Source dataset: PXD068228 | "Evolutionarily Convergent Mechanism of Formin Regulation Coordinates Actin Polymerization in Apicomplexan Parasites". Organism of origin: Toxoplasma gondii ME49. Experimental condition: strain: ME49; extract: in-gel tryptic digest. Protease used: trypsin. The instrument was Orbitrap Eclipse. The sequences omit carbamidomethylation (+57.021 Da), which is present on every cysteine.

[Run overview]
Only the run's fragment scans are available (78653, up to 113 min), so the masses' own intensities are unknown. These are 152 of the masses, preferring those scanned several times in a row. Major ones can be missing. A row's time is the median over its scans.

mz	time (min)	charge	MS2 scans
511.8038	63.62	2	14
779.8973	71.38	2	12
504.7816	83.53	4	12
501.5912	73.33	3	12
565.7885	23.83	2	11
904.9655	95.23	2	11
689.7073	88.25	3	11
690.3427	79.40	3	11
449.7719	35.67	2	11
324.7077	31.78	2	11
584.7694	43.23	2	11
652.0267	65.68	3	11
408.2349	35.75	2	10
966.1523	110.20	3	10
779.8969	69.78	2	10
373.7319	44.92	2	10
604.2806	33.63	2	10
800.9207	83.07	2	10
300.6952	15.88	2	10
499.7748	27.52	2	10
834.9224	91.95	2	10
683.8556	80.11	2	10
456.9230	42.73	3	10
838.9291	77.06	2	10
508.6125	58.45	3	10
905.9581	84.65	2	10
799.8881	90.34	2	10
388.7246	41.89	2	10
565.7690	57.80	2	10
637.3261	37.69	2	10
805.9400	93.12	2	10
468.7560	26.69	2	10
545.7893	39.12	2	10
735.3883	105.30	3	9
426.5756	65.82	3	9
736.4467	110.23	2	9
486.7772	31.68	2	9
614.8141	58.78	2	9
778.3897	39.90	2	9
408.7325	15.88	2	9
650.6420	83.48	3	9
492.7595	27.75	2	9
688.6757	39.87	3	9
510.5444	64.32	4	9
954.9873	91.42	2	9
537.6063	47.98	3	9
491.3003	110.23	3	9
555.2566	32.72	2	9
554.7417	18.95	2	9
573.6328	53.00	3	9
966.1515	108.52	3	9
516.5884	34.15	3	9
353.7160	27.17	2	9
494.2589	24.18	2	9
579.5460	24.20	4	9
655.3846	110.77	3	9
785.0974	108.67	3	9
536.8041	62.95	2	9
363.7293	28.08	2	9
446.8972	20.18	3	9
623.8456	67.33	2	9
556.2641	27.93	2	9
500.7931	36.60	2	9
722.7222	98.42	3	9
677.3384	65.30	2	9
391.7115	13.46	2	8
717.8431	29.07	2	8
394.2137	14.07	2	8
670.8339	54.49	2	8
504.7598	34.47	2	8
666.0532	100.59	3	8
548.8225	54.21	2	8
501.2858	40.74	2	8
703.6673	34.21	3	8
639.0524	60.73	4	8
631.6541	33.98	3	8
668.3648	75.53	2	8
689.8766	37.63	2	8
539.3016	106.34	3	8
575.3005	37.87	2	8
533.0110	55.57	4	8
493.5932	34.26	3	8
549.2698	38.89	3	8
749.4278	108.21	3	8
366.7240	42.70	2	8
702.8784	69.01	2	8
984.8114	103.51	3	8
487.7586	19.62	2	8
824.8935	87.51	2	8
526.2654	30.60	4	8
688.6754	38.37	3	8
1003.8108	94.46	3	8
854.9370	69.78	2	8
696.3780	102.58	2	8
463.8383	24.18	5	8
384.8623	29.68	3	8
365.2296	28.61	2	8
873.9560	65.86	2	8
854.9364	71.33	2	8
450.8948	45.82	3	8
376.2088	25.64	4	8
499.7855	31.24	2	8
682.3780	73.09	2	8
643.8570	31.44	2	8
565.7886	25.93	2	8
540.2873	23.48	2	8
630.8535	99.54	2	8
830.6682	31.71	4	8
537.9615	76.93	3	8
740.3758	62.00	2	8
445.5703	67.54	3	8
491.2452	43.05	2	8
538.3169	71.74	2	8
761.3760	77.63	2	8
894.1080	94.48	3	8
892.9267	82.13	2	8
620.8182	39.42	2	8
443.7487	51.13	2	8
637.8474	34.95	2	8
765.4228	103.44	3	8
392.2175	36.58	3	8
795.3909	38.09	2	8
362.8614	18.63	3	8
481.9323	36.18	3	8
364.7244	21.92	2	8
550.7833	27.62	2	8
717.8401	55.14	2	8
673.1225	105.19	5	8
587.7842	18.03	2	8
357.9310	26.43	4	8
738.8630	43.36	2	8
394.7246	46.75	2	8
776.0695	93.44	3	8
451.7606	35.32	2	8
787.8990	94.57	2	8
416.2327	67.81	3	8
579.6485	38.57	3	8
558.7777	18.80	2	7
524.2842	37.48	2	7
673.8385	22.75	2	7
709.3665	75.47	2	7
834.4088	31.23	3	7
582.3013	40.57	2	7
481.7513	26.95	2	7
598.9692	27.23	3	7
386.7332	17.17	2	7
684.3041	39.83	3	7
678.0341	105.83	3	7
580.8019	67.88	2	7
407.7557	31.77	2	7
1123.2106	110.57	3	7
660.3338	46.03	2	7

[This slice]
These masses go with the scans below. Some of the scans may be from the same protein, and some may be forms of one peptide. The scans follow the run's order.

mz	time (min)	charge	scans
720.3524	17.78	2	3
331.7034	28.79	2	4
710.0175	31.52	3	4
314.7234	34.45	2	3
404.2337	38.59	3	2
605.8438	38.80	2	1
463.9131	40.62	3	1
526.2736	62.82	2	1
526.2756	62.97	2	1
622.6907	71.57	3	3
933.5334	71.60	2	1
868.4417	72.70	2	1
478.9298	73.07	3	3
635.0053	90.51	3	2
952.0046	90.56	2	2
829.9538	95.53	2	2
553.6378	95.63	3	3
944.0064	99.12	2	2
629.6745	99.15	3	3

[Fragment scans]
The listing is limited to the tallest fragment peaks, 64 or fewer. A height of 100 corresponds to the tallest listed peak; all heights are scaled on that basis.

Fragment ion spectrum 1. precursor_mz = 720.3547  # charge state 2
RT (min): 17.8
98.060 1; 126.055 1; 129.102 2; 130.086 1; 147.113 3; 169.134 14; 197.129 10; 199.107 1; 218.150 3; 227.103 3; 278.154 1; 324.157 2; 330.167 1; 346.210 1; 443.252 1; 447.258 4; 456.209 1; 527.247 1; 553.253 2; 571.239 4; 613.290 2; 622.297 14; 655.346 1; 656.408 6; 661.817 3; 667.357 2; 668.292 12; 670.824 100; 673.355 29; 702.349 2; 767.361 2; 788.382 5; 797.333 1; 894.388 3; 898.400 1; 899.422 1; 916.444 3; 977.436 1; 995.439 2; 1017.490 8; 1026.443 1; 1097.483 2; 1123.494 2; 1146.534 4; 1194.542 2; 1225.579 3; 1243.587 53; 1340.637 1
Top hit: VPPETQDPETQAK (near certain, 99%)
From: Uncharacterized protein (TGME49_263080, A0A125YLI0)
Explained peaks: 129.102 = y1-H2O, 130.086 = y1-NH3, 147.113 = y1, 169.134 = a2, 197.129 = b2, 199.107 = PE-CO internal, 218.150 = y2, 227.103 = PE internal, 324.157 = PPE internal, 346.210 = y3, 447.258 = y4, 456.209 = PETQ internal, 527.247 = PETQA internal, 571.239 = PETQD internal, 613.290 = y11-H2O^2+, 622.297 = y11^2+, 655.346 = y6-H2O, 661.817 = y12-H2O^2+, 668.292 = PPETQD internal, 670.824 = y12^2+, 673.355 = y6, 767.361 = b7, 788.382 = y7, 899.422 = y8-NH3, 916.444 = y8, 1017.490 = y9, 1146.534 = y10, 1225.579 = y11-H2O, 1243.587 = y11, 1340.637 = y12

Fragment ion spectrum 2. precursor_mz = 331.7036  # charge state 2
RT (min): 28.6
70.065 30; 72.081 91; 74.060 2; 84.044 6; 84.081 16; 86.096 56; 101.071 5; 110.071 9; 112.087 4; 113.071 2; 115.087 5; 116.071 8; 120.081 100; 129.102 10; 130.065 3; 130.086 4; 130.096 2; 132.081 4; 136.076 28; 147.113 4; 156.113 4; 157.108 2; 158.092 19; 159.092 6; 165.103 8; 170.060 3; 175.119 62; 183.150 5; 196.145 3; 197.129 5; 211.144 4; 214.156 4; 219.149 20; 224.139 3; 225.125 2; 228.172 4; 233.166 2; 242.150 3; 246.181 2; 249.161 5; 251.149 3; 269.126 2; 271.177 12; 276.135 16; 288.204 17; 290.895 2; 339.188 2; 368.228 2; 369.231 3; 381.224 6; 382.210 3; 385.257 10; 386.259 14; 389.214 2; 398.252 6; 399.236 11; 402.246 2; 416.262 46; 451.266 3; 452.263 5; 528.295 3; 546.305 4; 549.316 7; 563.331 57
Top hit: unidentified

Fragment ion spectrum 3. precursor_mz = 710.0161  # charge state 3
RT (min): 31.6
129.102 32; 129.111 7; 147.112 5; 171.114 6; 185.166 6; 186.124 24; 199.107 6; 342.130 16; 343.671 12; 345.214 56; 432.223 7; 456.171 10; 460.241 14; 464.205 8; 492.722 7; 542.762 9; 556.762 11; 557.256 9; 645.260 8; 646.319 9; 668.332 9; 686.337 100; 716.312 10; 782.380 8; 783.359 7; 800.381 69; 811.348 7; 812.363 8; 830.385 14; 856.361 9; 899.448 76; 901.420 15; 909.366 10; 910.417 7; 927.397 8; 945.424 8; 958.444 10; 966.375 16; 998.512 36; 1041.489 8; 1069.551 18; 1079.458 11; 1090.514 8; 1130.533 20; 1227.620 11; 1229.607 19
Top hit: GKPTAGSCAAGTAVVNPEDPTK (near certain, 99%)
From: Uncharacterized protein (TGME49_263080, A0A125YLI0)
Explained peaks: 129.102 = y1-H2O, 147.112 = y1, 171.114 = AV internal, 186.124 = b2, 199.107 = PT internal, 342.130 = PED internal, 343.671 = y6^2+, 345.214 = y3, 456.171 = NPED internal, 460.241 = y4, 556.762 = b13-H2O^2+, 557.256 = b13-NH3^2+, 668.332 = y6-H2O, 686.337 = y6, 783.359 = y7-NH3, 800.381 = y7, 812.363 = b9-H2O, 830.385 = b9, 899.448 = y8, 901.420 = b10, 958.444 = b11, 998.512 = y9, 1041.489 = b12-H2O, 1069.551 = y10, 1130.533 = b13, 1227.620 = y12, 1229.607 = b14

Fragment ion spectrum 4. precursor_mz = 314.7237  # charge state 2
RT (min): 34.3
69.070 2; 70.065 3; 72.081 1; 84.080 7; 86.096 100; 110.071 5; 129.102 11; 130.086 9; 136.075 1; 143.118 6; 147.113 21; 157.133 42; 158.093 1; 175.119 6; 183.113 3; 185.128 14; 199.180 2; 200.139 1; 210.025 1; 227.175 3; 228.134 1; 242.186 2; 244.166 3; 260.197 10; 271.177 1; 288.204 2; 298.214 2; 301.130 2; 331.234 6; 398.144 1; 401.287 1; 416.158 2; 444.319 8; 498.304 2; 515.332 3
Top hit: no reliable match

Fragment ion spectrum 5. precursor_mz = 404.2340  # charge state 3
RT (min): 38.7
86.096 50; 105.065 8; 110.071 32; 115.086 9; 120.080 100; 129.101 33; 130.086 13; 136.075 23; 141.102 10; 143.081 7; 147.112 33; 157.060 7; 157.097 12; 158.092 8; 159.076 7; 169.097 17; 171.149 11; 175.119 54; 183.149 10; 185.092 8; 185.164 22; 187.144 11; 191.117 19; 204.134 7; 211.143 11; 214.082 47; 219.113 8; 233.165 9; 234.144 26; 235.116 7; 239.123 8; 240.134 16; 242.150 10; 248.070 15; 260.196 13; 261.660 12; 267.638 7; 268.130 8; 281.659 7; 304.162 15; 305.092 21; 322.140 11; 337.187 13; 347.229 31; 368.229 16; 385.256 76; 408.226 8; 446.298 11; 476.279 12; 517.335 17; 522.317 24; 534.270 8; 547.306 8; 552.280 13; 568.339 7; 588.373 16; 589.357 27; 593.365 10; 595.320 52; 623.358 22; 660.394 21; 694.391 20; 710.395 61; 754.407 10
Top hit: PAPAASGAAAVLSK (very likely, 90%)
From: Uncharacterized protein (TGME49_263080, A0A125YLI0)
Explained peaks: 86.096 = imm L/I, 129.101 = y1-H2O, 130.086 = y1-NH3, 141.102 = a2, 147.112 = y1, 169.097 = b2, 234.144 = y2, 240.134 = APA internal, 242.150 = AAV internal, 337.187 = b4, 347.229 = y3, 408.226 = b5, 446.298 = y4, 517.335 = y5, 534.270 = b7-H2O, 552.280 = b7, 588.373 = y6

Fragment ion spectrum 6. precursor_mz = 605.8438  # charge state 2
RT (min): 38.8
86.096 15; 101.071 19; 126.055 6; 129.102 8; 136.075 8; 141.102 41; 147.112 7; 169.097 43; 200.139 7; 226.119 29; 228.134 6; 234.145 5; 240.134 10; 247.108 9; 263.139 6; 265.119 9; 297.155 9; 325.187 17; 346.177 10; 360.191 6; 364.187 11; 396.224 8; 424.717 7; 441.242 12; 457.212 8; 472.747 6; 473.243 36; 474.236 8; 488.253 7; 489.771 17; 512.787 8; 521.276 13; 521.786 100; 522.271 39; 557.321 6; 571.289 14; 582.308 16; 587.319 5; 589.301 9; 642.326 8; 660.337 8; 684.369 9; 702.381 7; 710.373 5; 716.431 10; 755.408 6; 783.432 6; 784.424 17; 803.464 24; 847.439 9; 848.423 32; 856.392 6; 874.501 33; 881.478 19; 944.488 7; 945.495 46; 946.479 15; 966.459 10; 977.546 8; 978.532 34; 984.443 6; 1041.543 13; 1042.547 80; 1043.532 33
Same neutral mass as scan 5, in a different charge state and at about the same time. Shared peaks include that scan's b2, y1 and y2.
Top hit: PAPAASGAAAVLSK (near certain, 99%)
From: Uncharacterized protein (TGME49_263080, A0A125YLI0)
Explained peaks: 86.096 = imm L/I, 129.102 = y1-H2O, 141.102 = a2, 147.112 = y1, 169.097 = b2, 234.145 = y2, 512.787 = y12-H2O^2+, 557.321 = y13^2+, 716.431 = y8, 803.464 = y9, 874.501 = y10, 977.546 = b12

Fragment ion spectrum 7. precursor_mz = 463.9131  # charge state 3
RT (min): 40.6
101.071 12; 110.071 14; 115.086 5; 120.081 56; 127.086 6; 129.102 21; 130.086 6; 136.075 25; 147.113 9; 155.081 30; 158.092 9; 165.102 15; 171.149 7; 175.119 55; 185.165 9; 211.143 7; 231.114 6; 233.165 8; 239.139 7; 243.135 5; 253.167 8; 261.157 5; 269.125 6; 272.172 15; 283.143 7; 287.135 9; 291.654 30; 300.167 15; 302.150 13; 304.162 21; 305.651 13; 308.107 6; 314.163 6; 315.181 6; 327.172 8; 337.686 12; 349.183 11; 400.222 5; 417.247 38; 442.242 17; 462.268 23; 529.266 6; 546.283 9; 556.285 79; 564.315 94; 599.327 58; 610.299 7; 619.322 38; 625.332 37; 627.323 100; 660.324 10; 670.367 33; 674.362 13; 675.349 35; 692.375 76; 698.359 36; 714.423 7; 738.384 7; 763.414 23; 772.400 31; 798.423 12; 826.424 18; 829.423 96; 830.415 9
Top hit: IRGDNAAQFLER (near certain, 99%)
From: Glycine cleavage T-protein (Aminomethyl transferase) domain-containing protein (TGME49_237470, S8GDT8)
Explained peaks: 101.071 = imm Q, 120.081 = imm F, 127.086 = b2-NH3^2+, 158.092 = y1-NH3, 175.119 = y1, 243.135 = LE internal, 253.167 = b2-NH3, 287.135 = y2-NH3, 304.162 = y2, 305.651 = b6-NH3^2+, 314.163 = b6^2+, 337.686 = y5-H2O^2+, 400.222 = y3-NH3, 417.247 = y3, 442.242 = b4, 556.285 = b5, 564.315 = y4, 599.327 = a6, 610.299 = b6-NH3, 627.323 = b6, 670.367 = a7, 674.362 = y5-H2O, 675.349 = y5-NH3, 692.375 = y5, 698.359 = b7, 763.414 = y6, 798.423 = a8, 826.424 = b8

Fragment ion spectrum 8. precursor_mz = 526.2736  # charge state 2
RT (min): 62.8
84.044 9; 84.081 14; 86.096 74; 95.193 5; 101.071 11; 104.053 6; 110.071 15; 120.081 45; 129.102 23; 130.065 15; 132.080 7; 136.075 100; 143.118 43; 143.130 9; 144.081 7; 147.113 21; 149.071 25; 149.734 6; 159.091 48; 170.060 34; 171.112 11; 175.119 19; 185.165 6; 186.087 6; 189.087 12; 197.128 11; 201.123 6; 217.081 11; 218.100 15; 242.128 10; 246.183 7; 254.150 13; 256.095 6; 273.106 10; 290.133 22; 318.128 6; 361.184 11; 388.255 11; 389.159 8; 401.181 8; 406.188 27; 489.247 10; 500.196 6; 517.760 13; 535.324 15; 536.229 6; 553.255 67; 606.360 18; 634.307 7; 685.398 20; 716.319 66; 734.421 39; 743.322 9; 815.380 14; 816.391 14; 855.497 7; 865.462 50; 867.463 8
Top hit: WMQAFAAVK (near certain, 99%)
From: Uncharacterized protein (TGME49_263080, A0A125YLI0)
Explained peaks: 84.044 = imm Q-NH3, 84.081 = imm K-NH3, 101.071 = imm Q, 104.053 = imm M, 120.081 = imm F, 129.102 = y1-H2O, 147.113 = y1, 159.091 = imm W, 246.183 = y2, 290.133 = a2, 318.128 = b2, 388.255 = y4, 500.196 = b4-NH3, 517.760 = parent-NH3^2+, 535.324 = y5, 606.360 = y6, 734.421 = y7, 865.462 = y8

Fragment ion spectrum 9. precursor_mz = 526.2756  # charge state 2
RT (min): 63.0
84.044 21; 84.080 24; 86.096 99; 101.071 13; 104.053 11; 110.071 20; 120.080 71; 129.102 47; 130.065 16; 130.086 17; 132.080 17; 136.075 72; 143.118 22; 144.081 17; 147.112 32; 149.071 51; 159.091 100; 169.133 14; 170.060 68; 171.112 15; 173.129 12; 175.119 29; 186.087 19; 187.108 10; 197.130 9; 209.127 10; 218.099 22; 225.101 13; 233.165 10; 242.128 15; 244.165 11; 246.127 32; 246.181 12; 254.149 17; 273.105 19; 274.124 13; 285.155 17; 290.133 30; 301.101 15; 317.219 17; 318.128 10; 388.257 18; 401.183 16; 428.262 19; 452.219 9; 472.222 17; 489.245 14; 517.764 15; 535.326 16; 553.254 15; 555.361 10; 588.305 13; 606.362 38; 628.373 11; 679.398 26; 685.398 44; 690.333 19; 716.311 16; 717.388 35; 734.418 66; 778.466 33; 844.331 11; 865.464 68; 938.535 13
Same precursor as scan 8 and at about the same time. Shared peaks include that scan's b2, y1, y2, y4, y5, y6, y7 and y8.
Top hit: WMQAFAAVK (near certain, 99%)
From: Uncharacterized protein (TGME49_263080, A0A125YLI0)
Explained peaks: 84.044 = imm Q-NH3, 84.080 = imm K-NH3, 101.071 = imm Q, 104.053 = imm M, 120.080 = imm F, 129.102 = y1-H2O, 130.086 = y1-NH3, 147.112 = y1, 159.091 = imm W, 246.181 = y2, 290.133 = a2, 317.219 = y3, 318.128 = b2, 388.257 = y4, 517.764 = parent-NH3^2+, 535.326 = y5, 606.362 = y6, 717.388 = y7-NH3, 734.418 = y7, 865.464 = y8

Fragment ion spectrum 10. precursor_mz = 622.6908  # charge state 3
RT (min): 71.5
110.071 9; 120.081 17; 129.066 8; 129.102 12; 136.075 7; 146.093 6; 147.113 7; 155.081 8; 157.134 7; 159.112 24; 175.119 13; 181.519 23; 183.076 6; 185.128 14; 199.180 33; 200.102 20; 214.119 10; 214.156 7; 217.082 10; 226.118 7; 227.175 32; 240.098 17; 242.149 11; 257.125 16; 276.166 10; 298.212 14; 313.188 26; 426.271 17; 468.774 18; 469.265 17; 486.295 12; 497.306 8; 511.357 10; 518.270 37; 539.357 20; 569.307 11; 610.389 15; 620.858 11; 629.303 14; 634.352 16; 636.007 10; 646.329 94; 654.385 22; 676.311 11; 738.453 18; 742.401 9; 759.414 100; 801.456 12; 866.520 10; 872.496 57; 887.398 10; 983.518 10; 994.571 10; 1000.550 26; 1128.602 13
Top hit: ILAQLAQQQLLQNQTR (near certain, 99%)
From: Glycine cleavage T-protein (Aminomethyl transferase) domain-containing protein (TGME49_237470, S8GDT8)
Explained peaks: 157.134 = LA-CO internal, 175.119 = y1, 185.128 = LA internal, 199.180 = a2, 200.102 = AQ internal, 214.156 = QL-CO internal, 227.175 = b2, 242.149 = QL internal, 257.125 = QQ internal, 276.166 = y2, 298.212 = b3, 313.188 = LAQ internal, 426.271 = b4, 511.357 = a5, 518.270 = y4, 539.357 = b5, 610.389 = b6, 629.303 = y5-NH3, 646.329 = y5, 738.453 = b7, 759.414 = y6, 866.520 = b8, 872.496 = y7, 983.518 = y8-NH3, 994.571 = b9, 1000.550 = y8, 1128.602 = y9

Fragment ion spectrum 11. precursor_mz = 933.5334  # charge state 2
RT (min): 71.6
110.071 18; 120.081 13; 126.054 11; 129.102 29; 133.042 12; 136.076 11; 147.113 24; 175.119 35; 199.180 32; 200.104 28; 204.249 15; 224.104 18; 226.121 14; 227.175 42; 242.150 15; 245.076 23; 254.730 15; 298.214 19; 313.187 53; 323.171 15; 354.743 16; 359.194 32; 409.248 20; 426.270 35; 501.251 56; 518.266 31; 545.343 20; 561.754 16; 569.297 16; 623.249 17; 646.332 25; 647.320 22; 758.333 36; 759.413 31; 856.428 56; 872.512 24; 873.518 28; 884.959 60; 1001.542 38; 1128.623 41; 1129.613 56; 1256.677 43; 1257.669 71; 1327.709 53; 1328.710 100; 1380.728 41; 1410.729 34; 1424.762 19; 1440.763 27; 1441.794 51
Same neutral mass as scan 10, in a different charge state and at about the same time. Recurring here: scan 10's b3, b4, y1, y4, y5, y6, y7 and y9.
Top hit: ILAQLAQQQLLQNQTR (near certain, 99%)
From: Glycine cleavage T-protein (Aminomethyl transferase) domain-containing protein (TGME49_237470, S8GDT8)
Explained peaks: 175.119 = y1, 199.180 = a2, 227.175 = b2, 298.214 = b3, 313.187 = LAQ internal, 409.248 = b4-NH3, 426.270 = b4, 501.251 = y4-NH3, 518.266 = y4, 646.332 = y5, 759.413 = y6, 872.512 = y7, 1128.623 = y9, 1256.677 = y10, 1327.709 = y11

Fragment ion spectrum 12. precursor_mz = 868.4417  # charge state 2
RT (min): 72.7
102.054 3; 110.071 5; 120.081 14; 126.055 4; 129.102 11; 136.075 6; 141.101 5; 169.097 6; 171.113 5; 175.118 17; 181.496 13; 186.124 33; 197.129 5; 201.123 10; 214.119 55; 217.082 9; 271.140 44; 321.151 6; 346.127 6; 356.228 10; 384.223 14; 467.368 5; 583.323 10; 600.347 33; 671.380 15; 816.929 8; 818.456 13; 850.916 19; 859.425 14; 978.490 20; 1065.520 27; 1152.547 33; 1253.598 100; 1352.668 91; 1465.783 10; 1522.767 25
Top hit: NVGIVTSSCFAPSLQR (near certain, 99%)
From: Glycine cleavage T-protein (Aminomethyl transferase) domain-containing protein (TGME49_237470, S8GDT8)
Explained peaks: 120.081 = imm F, 141.101 = AP-CO internal, 169.097 = AP internal, 171.113 = GI internal, 175.118 = y1, 186.124 = a2, 201.123 = VT internal, 214.119 = b2, 271.140 = b3, 356.228 = a4, 384.223 = b4, 583.323 = y5-NH3, 600.347 = y5, 671.380 = b7, 818.456 = y7, 978.490 = y8, 1152.547 = y10, 1253.598 = y11, 1352.668 = y12, 1522.767 = y14

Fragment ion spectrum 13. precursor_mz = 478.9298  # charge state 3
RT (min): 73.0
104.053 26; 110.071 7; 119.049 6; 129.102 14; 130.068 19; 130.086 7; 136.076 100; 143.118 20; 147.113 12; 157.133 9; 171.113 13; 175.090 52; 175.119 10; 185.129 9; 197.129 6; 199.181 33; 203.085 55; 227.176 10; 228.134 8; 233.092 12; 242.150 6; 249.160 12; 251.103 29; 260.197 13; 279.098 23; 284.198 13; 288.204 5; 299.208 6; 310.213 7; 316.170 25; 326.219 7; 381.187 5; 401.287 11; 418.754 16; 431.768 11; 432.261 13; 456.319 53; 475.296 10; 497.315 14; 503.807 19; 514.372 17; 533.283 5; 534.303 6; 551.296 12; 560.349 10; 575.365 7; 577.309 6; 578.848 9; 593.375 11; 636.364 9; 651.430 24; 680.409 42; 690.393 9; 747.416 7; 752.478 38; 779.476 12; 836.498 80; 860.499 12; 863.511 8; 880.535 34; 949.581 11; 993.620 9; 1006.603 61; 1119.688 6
Top hit: YDYLQTHLLLR (near certain, 99%)
From: Uncharacterized protein (TGME49_263080, A0A125YLI0)
Explained peaks: 110.071 = imm H, 136.076 = imm Y, 175.119 = y1, 251.103 = a2, 279.098 = b2, 288.204 = y2, 326.219 = y5^2+, 401.287 = y3, 431.768 = y7-H2O^2+, 432.261 = y7-NH3^2+, 497.315 = y8^2+, 514.372 = y4, 578.848 = y9^2+, 636.364 = y10^2+, 651.430 = y5, 752.478 = y6, 863.511 = y7-NH3, 880.535 = y7, 993.620 = y8

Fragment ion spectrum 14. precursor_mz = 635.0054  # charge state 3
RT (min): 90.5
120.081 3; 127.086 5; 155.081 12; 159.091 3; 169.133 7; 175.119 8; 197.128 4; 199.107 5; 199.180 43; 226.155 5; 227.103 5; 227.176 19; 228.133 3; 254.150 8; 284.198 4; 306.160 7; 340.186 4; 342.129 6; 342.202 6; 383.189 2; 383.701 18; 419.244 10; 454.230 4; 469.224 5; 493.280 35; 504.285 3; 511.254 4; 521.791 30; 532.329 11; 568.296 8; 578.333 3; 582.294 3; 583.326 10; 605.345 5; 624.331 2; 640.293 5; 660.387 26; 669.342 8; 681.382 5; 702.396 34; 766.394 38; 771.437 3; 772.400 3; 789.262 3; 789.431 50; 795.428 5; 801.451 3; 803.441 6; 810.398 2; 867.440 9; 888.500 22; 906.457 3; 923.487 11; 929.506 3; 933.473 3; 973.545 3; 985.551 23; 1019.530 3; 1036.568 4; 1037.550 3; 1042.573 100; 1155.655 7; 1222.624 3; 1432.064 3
Top hit: LLDPEINAGLTPTVFM[+15.9949]R (near certain, 99%)
From: Uncharacterized protein (TGME49_263080, A0A125YLI0)
Explained peaks: 120.081 = imm F, 175.119 = y1, 199.180 = a2, 227.176 = b2, 340.186 = PEI internal, 342.129 = DPE internal, 342.202 = b3, 383.701 = y6^2+, 454.230 = PEIN internal, 469.224 = y3, 568.296 = b5, 605.345 = y5-CH4SO, 669.342 = y5, 681.382 = b6, 702.396 = y6-CH4SO, 766.394 = y6, 772.400 = y14-H2O^2+, 795.428 = b7, 803.441 = y7-CH4SO, 867.440 = y7, 906.457 = b9-NH3, 923.487 = b9, 973.545 = y9-CH4SO, 1019.530 = b10-NH3, 1036.568 = b10, 1037.550 = y9, 1222.624 = y11
Probable second peptide in the scan: LLGPVEQILMR, charge 2, m/z 634.87; its peaks: 284.198 = b3, 306.160 = y2, 419.244 = y3, 532.329 = y4, 660.387 = y5, 789.431 = y6, 888.500 = y7, 985.551 = y8, 1042.573 = y9, 1155.655 = y10

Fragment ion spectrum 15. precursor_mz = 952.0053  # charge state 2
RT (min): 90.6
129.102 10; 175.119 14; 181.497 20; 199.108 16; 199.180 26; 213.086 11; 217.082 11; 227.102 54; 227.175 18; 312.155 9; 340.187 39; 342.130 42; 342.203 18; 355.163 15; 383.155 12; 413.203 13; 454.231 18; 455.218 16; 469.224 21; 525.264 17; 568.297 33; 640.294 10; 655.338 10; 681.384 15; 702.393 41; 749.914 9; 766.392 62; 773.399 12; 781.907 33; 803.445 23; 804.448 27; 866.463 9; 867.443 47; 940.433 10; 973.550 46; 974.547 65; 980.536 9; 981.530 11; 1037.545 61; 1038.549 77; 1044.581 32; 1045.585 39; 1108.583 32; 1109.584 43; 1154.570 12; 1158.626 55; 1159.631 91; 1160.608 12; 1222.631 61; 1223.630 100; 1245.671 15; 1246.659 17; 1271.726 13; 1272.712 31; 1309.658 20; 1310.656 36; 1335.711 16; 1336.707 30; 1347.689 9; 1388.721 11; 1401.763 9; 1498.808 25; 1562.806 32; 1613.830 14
The same neutral mass as scan 14, at another charge and at about the same time. Recurring here: scan 14's b5, b6, y1, y3, y6, y7, y9 and y11.
Top hit: LLDPEINAGLTPTVFM[+15.9949]R (near certain, 99%)
From: Uncharacterized protein (TGME49_263080, A0A125YLI0)
Explained peaks: 175.119 = y1, 199.180 = a2, 227.175 = b2, 340.187 = PEI internal, 342.130 = DPE internal, 342.203 = b3, 454.231 = PEIN internal, 469.224 = y3, 525.264 = PEINA internal, 568.297 = b5, 681.384 = b6, 702.393 = y6-CH4SO, 766.392 = y6, 803.445 = y7-CH4SO, 866.463 = b8, 867.443 = y7, 973.550 = y9-CH4SO, 1037.545 = y9, 1038.549 = y9 M+1, 1044.581 = y10-CH4SO, 1045.585 = y10-CH4SO M+1, 1108.583 = y10, 1109.584 = y10 M+1, 1158.626 = y11-CH4SO, 1222.631 = y11, 1335.711 = b13

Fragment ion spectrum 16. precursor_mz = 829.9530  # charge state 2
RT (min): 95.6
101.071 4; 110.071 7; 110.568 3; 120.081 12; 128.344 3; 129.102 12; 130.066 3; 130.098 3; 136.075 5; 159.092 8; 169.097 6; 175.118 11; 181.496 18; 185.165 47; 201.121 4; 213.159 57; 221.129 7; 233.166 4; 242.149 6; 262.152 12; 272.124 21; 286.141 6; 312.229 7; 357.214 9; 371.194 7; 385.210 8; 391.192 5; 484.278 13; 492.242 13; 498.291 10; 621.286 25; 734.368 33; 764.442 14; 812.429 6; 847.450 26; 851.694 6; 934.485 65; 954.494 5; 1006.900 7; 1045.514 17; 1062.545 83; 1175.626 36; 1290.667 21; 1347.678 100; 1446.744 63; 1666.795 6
Top hit: LVVGDIQSLLETESR (near certain, 99%)
From: Glycine cleavage T-protein (Aminomethyl transferase) domain-containing protein (TGME49_237470, S8GDT8)
Explained peaks: 101.071 = imm Q, 175.118 = y1, 185.165 = a2, 213.159 = b2, 242.149 = IQ internal, 262.152 = y2, 272.124 = VGD internal, 286.141 = GDI internal, 312.229 = b3, 371.194 = VVGD internal, 385.210 = VGDI internal, 391.192 = y3, 484.278 = b5, 492.242 = y4, 621.286 = y5, 734.368 = y6, 847.450 = y7, 934.485 = y8, 1045.514 = y9-NH3, 1062.545 = y9, 1175.626 = y10, 1290.667 = y11, 1347.678 = y12, 1446.744 = y13

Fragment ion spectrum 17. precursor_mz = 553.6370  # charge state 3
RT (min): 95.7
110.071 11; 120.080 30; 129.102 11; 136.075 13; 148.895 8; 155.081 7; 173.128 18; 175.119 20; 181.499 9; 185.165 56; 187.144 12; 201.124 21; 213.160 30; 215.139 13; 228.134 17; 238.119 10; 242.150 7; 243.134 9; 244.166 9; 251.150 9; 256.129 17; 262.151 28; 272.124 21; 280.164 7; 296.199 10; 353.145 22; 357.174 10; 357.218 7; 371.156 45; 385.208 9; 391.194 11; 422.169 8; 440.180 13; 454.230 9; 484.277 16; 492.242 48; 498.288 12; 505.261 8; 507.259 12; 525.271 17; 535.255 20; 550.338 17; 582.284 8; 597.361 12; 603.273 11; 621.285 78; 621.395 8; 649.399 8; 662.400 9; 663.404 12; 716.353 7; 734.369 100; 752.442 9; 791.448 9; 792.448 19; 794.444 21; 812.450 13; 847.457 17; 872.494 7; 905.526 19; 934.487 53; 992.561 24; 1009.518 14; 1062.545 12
Same neutral mass as scan 16, at another charge and at about the same time. Recurring here: that scan's y2, y3, y4, y5, y6, y7, y8 and y9.
Top hit: LVVGDIQSLLETESR (near certain, 99%)
From: Glycine cleavage T-protein (Aminomethyl transferase) domain-containing protein (TGME49_237470, S8GDT8)
Explained peaks: 173.128 = SL-CO internal, 175.119 = y1, 185.165 = a2, 201.124 = SL internal, 213.160 = b2, 215.139 = LE-CO internal, 242.150 = IQ internal, 243.134 = LE internal, 262.151 = y2, 272.124 = VGD internal, 385.208 = VGDI internal, 391.194 = y3, 484.277 = b5, 492.242 = y4, 597.361 = b6, 603.273 = y5-H2O, 621.285 = y5, 716.353 = y6-H2O, 734.369 = y6, 794.444 = b8-H2O, 812.450 = b8, 847.457 = y7, 934.487 = y8, 1062.545 = y9

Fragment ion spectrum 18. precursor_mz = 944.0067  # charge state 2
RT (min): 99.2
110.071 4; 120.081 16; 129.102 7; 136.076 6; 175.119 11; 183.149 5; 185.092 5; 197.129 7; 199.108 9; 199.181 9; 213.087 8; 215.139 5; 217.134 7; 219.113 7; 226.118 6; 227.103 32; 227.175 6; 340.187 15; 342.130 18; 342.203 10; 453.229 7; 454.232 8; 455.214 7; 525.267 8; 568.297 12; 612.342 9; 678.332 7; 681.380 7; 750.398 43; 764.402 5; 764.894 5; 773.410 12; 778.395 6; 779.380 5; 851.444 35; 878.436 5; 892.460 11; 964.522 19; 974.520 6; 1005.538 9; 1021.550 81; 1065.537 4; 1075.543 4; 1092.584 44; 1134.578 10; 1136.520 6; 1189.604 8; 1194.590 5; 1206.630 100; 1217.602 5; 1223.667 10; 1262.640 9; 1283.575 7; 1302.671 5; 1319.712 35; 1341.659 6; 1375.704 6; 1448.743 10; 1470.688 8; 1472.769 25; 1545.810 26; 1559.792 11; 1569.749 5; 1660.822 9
Relative to scan 14, the neutral mass is about 16.00 Da lighter. Recurring here: that scan's b2, b3, b5, b6 and y1. Moved by the same mass: that scan's y3 to 453.229, y6 to 750.398, y7 to 851.444, y9 to 1021.550, y11 to 1206.630.
Top hit: LLDPEINAGLTPTVFMR (near certain, 99%)
From: Uncharacterized protein (TGME49_263080, A0A125YLI0)
Explained peaks: 120.081 = imm F, 175.119 = y1, 185.092 = DP-CO internal, 197.129 = LT-H2O internal, 199.108 = TP internal, 199.181 = a2, 213.087 = DP internal, 215.139 = LT internal, 227.103 = PE internal, 227.175 = b2, 340.187 = PEI internal, 342.130 = DPE internal, 342.203 = b3, 453.229 = y3, 454.232 = PEIN internal, 455.214 = LDPE internal, 525.267 = PEINA internal, 568.297 = b5, 681.380 = b6, 750.398 = y6, 764.402 = y14-H2O^2+, 764.894 = y14-NH3^2+, 773.410 = y14^2+, 778.395 = b7-NH3, 851.444 = y7, 964.522 = y8, 1021.550 = y9, 1092.584 = y10, 1189.604 = y11-NH3, 1206.630 = y11, 1319.712 = y12, 1448.743 = y13, 1545.810 = y14, 1660.822 = y15

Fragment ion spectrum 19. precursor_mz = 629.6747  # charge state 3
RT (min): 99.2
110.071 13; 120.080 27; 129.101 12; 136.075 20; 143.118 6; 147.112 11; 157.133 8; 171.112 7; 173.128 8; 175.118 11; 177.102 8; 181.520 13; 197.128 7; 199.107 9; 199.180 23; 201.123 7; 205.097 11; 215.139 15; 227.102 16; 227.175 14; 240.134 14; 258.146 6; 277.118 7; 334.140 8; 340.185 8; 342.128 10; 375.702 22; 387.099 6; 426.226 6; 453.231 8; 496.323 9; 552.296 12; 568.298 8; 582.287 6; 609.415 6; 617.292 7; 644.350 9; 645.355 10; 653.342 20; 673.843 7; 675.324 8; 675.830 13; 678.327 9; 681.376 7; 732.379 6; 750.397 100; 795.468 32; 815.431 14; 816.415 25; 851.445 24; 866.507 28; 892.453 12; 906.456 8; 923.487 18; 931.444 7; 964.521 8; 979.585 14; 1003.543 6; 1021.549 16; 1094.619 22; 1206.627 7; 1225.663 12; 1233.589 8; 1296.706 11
Same neutral mass as scan 18, at another charge and at about the same time. Recurring here: that scan's b6, y1, y3, y6, y7, y8, y9 and y11.
Top hit: LLDPEINAGLTPTVFMR (near certain, 99%)
From: Uncharacterized protein (TGME49_263080, A0A125YLI0)
Explained peaks: 120.080 = imm F, 143.118 = GL-CO internal, 171.112 = GL internal, 173.128 = TV-CO internal, 175.118 = y1, 197.128 = LT-H2O internal, 199.107 = TP internal, 199.180 = a2, 201.123 = TV internal, 215.139 = LT internal, 227.102 = PE internal, 227.175 = b2, 340.185 = PEI internal, 342.128 = DPE internal, 375.702 = y6^2+, 426.226 = y7^2+, 453.231 = y3, 552.296 = y4, 568.298 = b5, 582.287 = PEINAG internal, 653.342 = y5, 681.376 = b6, 732.379 = y6-H2O, 750.397 = y6, 851.445 = y7, 906.456 = b9-NH3, 923.487 = b9, 964.521 = y8, 1003.543 = y9-H2O, 1021.549 = y9, 1206.627 = y11
Probable second peptide in the scan: GSLGFEAMDLAGELHLVK, charge 3, m/z 629.66; its peaks: 147.112 = y1, 258.146 = b3, 496.323 = y4, 795.468 = y7, 866.507 = y8, 1094.619 = y10, 1225.663 = y11

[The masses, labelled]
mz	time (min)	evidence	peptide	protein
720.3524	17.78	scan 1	VPPETQDPETQAK	Uncharacterized protein (A0A125YLI0)
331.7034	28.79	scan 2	no label	-
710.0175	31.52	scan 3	GKPTAGSCAAGTAVVNPEDPTK	Uncharacterized protein (A0A125YLI0)
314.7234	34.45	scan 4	no label	-
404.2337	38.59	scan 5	PAPAASGAAAVLSK	Uncharacterized protein (A0A125YLI0)
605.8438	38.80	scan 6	PAPAASGAAAVLSK	Uncharacterized protein (A0A125YLI0)
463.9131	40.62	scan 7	IRGDNAAQFLER	Glycine cleavage T-protein (Aminomethyl transferase) domain-containing protein (S8GDT8)
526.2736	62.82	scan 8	WMQAFAAVK	Uncharacterized protein (A0A125YLI0)
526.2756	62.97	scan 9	WMQAFAAVK	Uncharacterized protein (A0A125YLI0)
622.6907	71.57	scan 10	ILAQLAQQQLLQNQTR	Glycine cleavage T-protein (Aminomethyl transferase) domain-containing protein (S8GDT8)
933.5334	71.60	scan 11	ILAQLAQQQLLQNQTR	Glycine cleavage T-protein (Aminomethyl transferase) domain-containing protein (S8GDT8)
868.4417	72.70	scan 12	NVGIVTSSCFAPSLQR	Glycine cleavage T-protein (Aminomethyl transferase) domain-containing protein (S8GDT8)
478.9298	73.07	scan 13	YDYLQTHLLLR	Uncharacterized protein (A0A125YLI0)
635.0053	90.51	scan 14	LLDPEINAGLTPTVFM[+15.9949]R	Uncharacterized protein (A0A125YLI0)
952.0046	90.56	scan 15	LLDPEINAGLTPTVFM[+15.9949]R	Uncharacterized protein (A0A125YLI0)
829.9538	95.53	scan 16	LVVGDIQSLLETESR	Glycine cleavage T-protein (Aminomethyl transferase) domain-containing protein (S8GDT8)
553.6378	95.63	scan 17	LVVGDIQSLLETESR	Glycine cleavage T-protein (Aminomethyl transferase) domain-containing protein (S8GDT8)
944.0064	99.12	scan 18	LLDPEINAGLTPTVFMR	Uncharacterized protein (A0A125YLI0)
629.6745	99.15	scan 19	LLDPEINAGLTPTVFMR	Uncharacterized protein (A0A125YLI0)

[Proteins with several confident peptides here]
- Scans 1, 3, 5, 6, 8, 9, 13, 14, 15, 18 and 19: 6 peptides of Uncharacterized protein (TGME49_263080, A0A125YLI0). These scans cover residues 2-15, 23-53, 72-82 and 95-124 of its 133 residues.
- Scans 7, 10, 11, 12, 16 and 17: 4 peptides of Glycine cleavage T-protein (Aminomethyl transferase) domain-containing protein (TGME49_237470, S8GDT8). These scans cover residues 510-536, 732-747 and 803-818 of its 866 residues.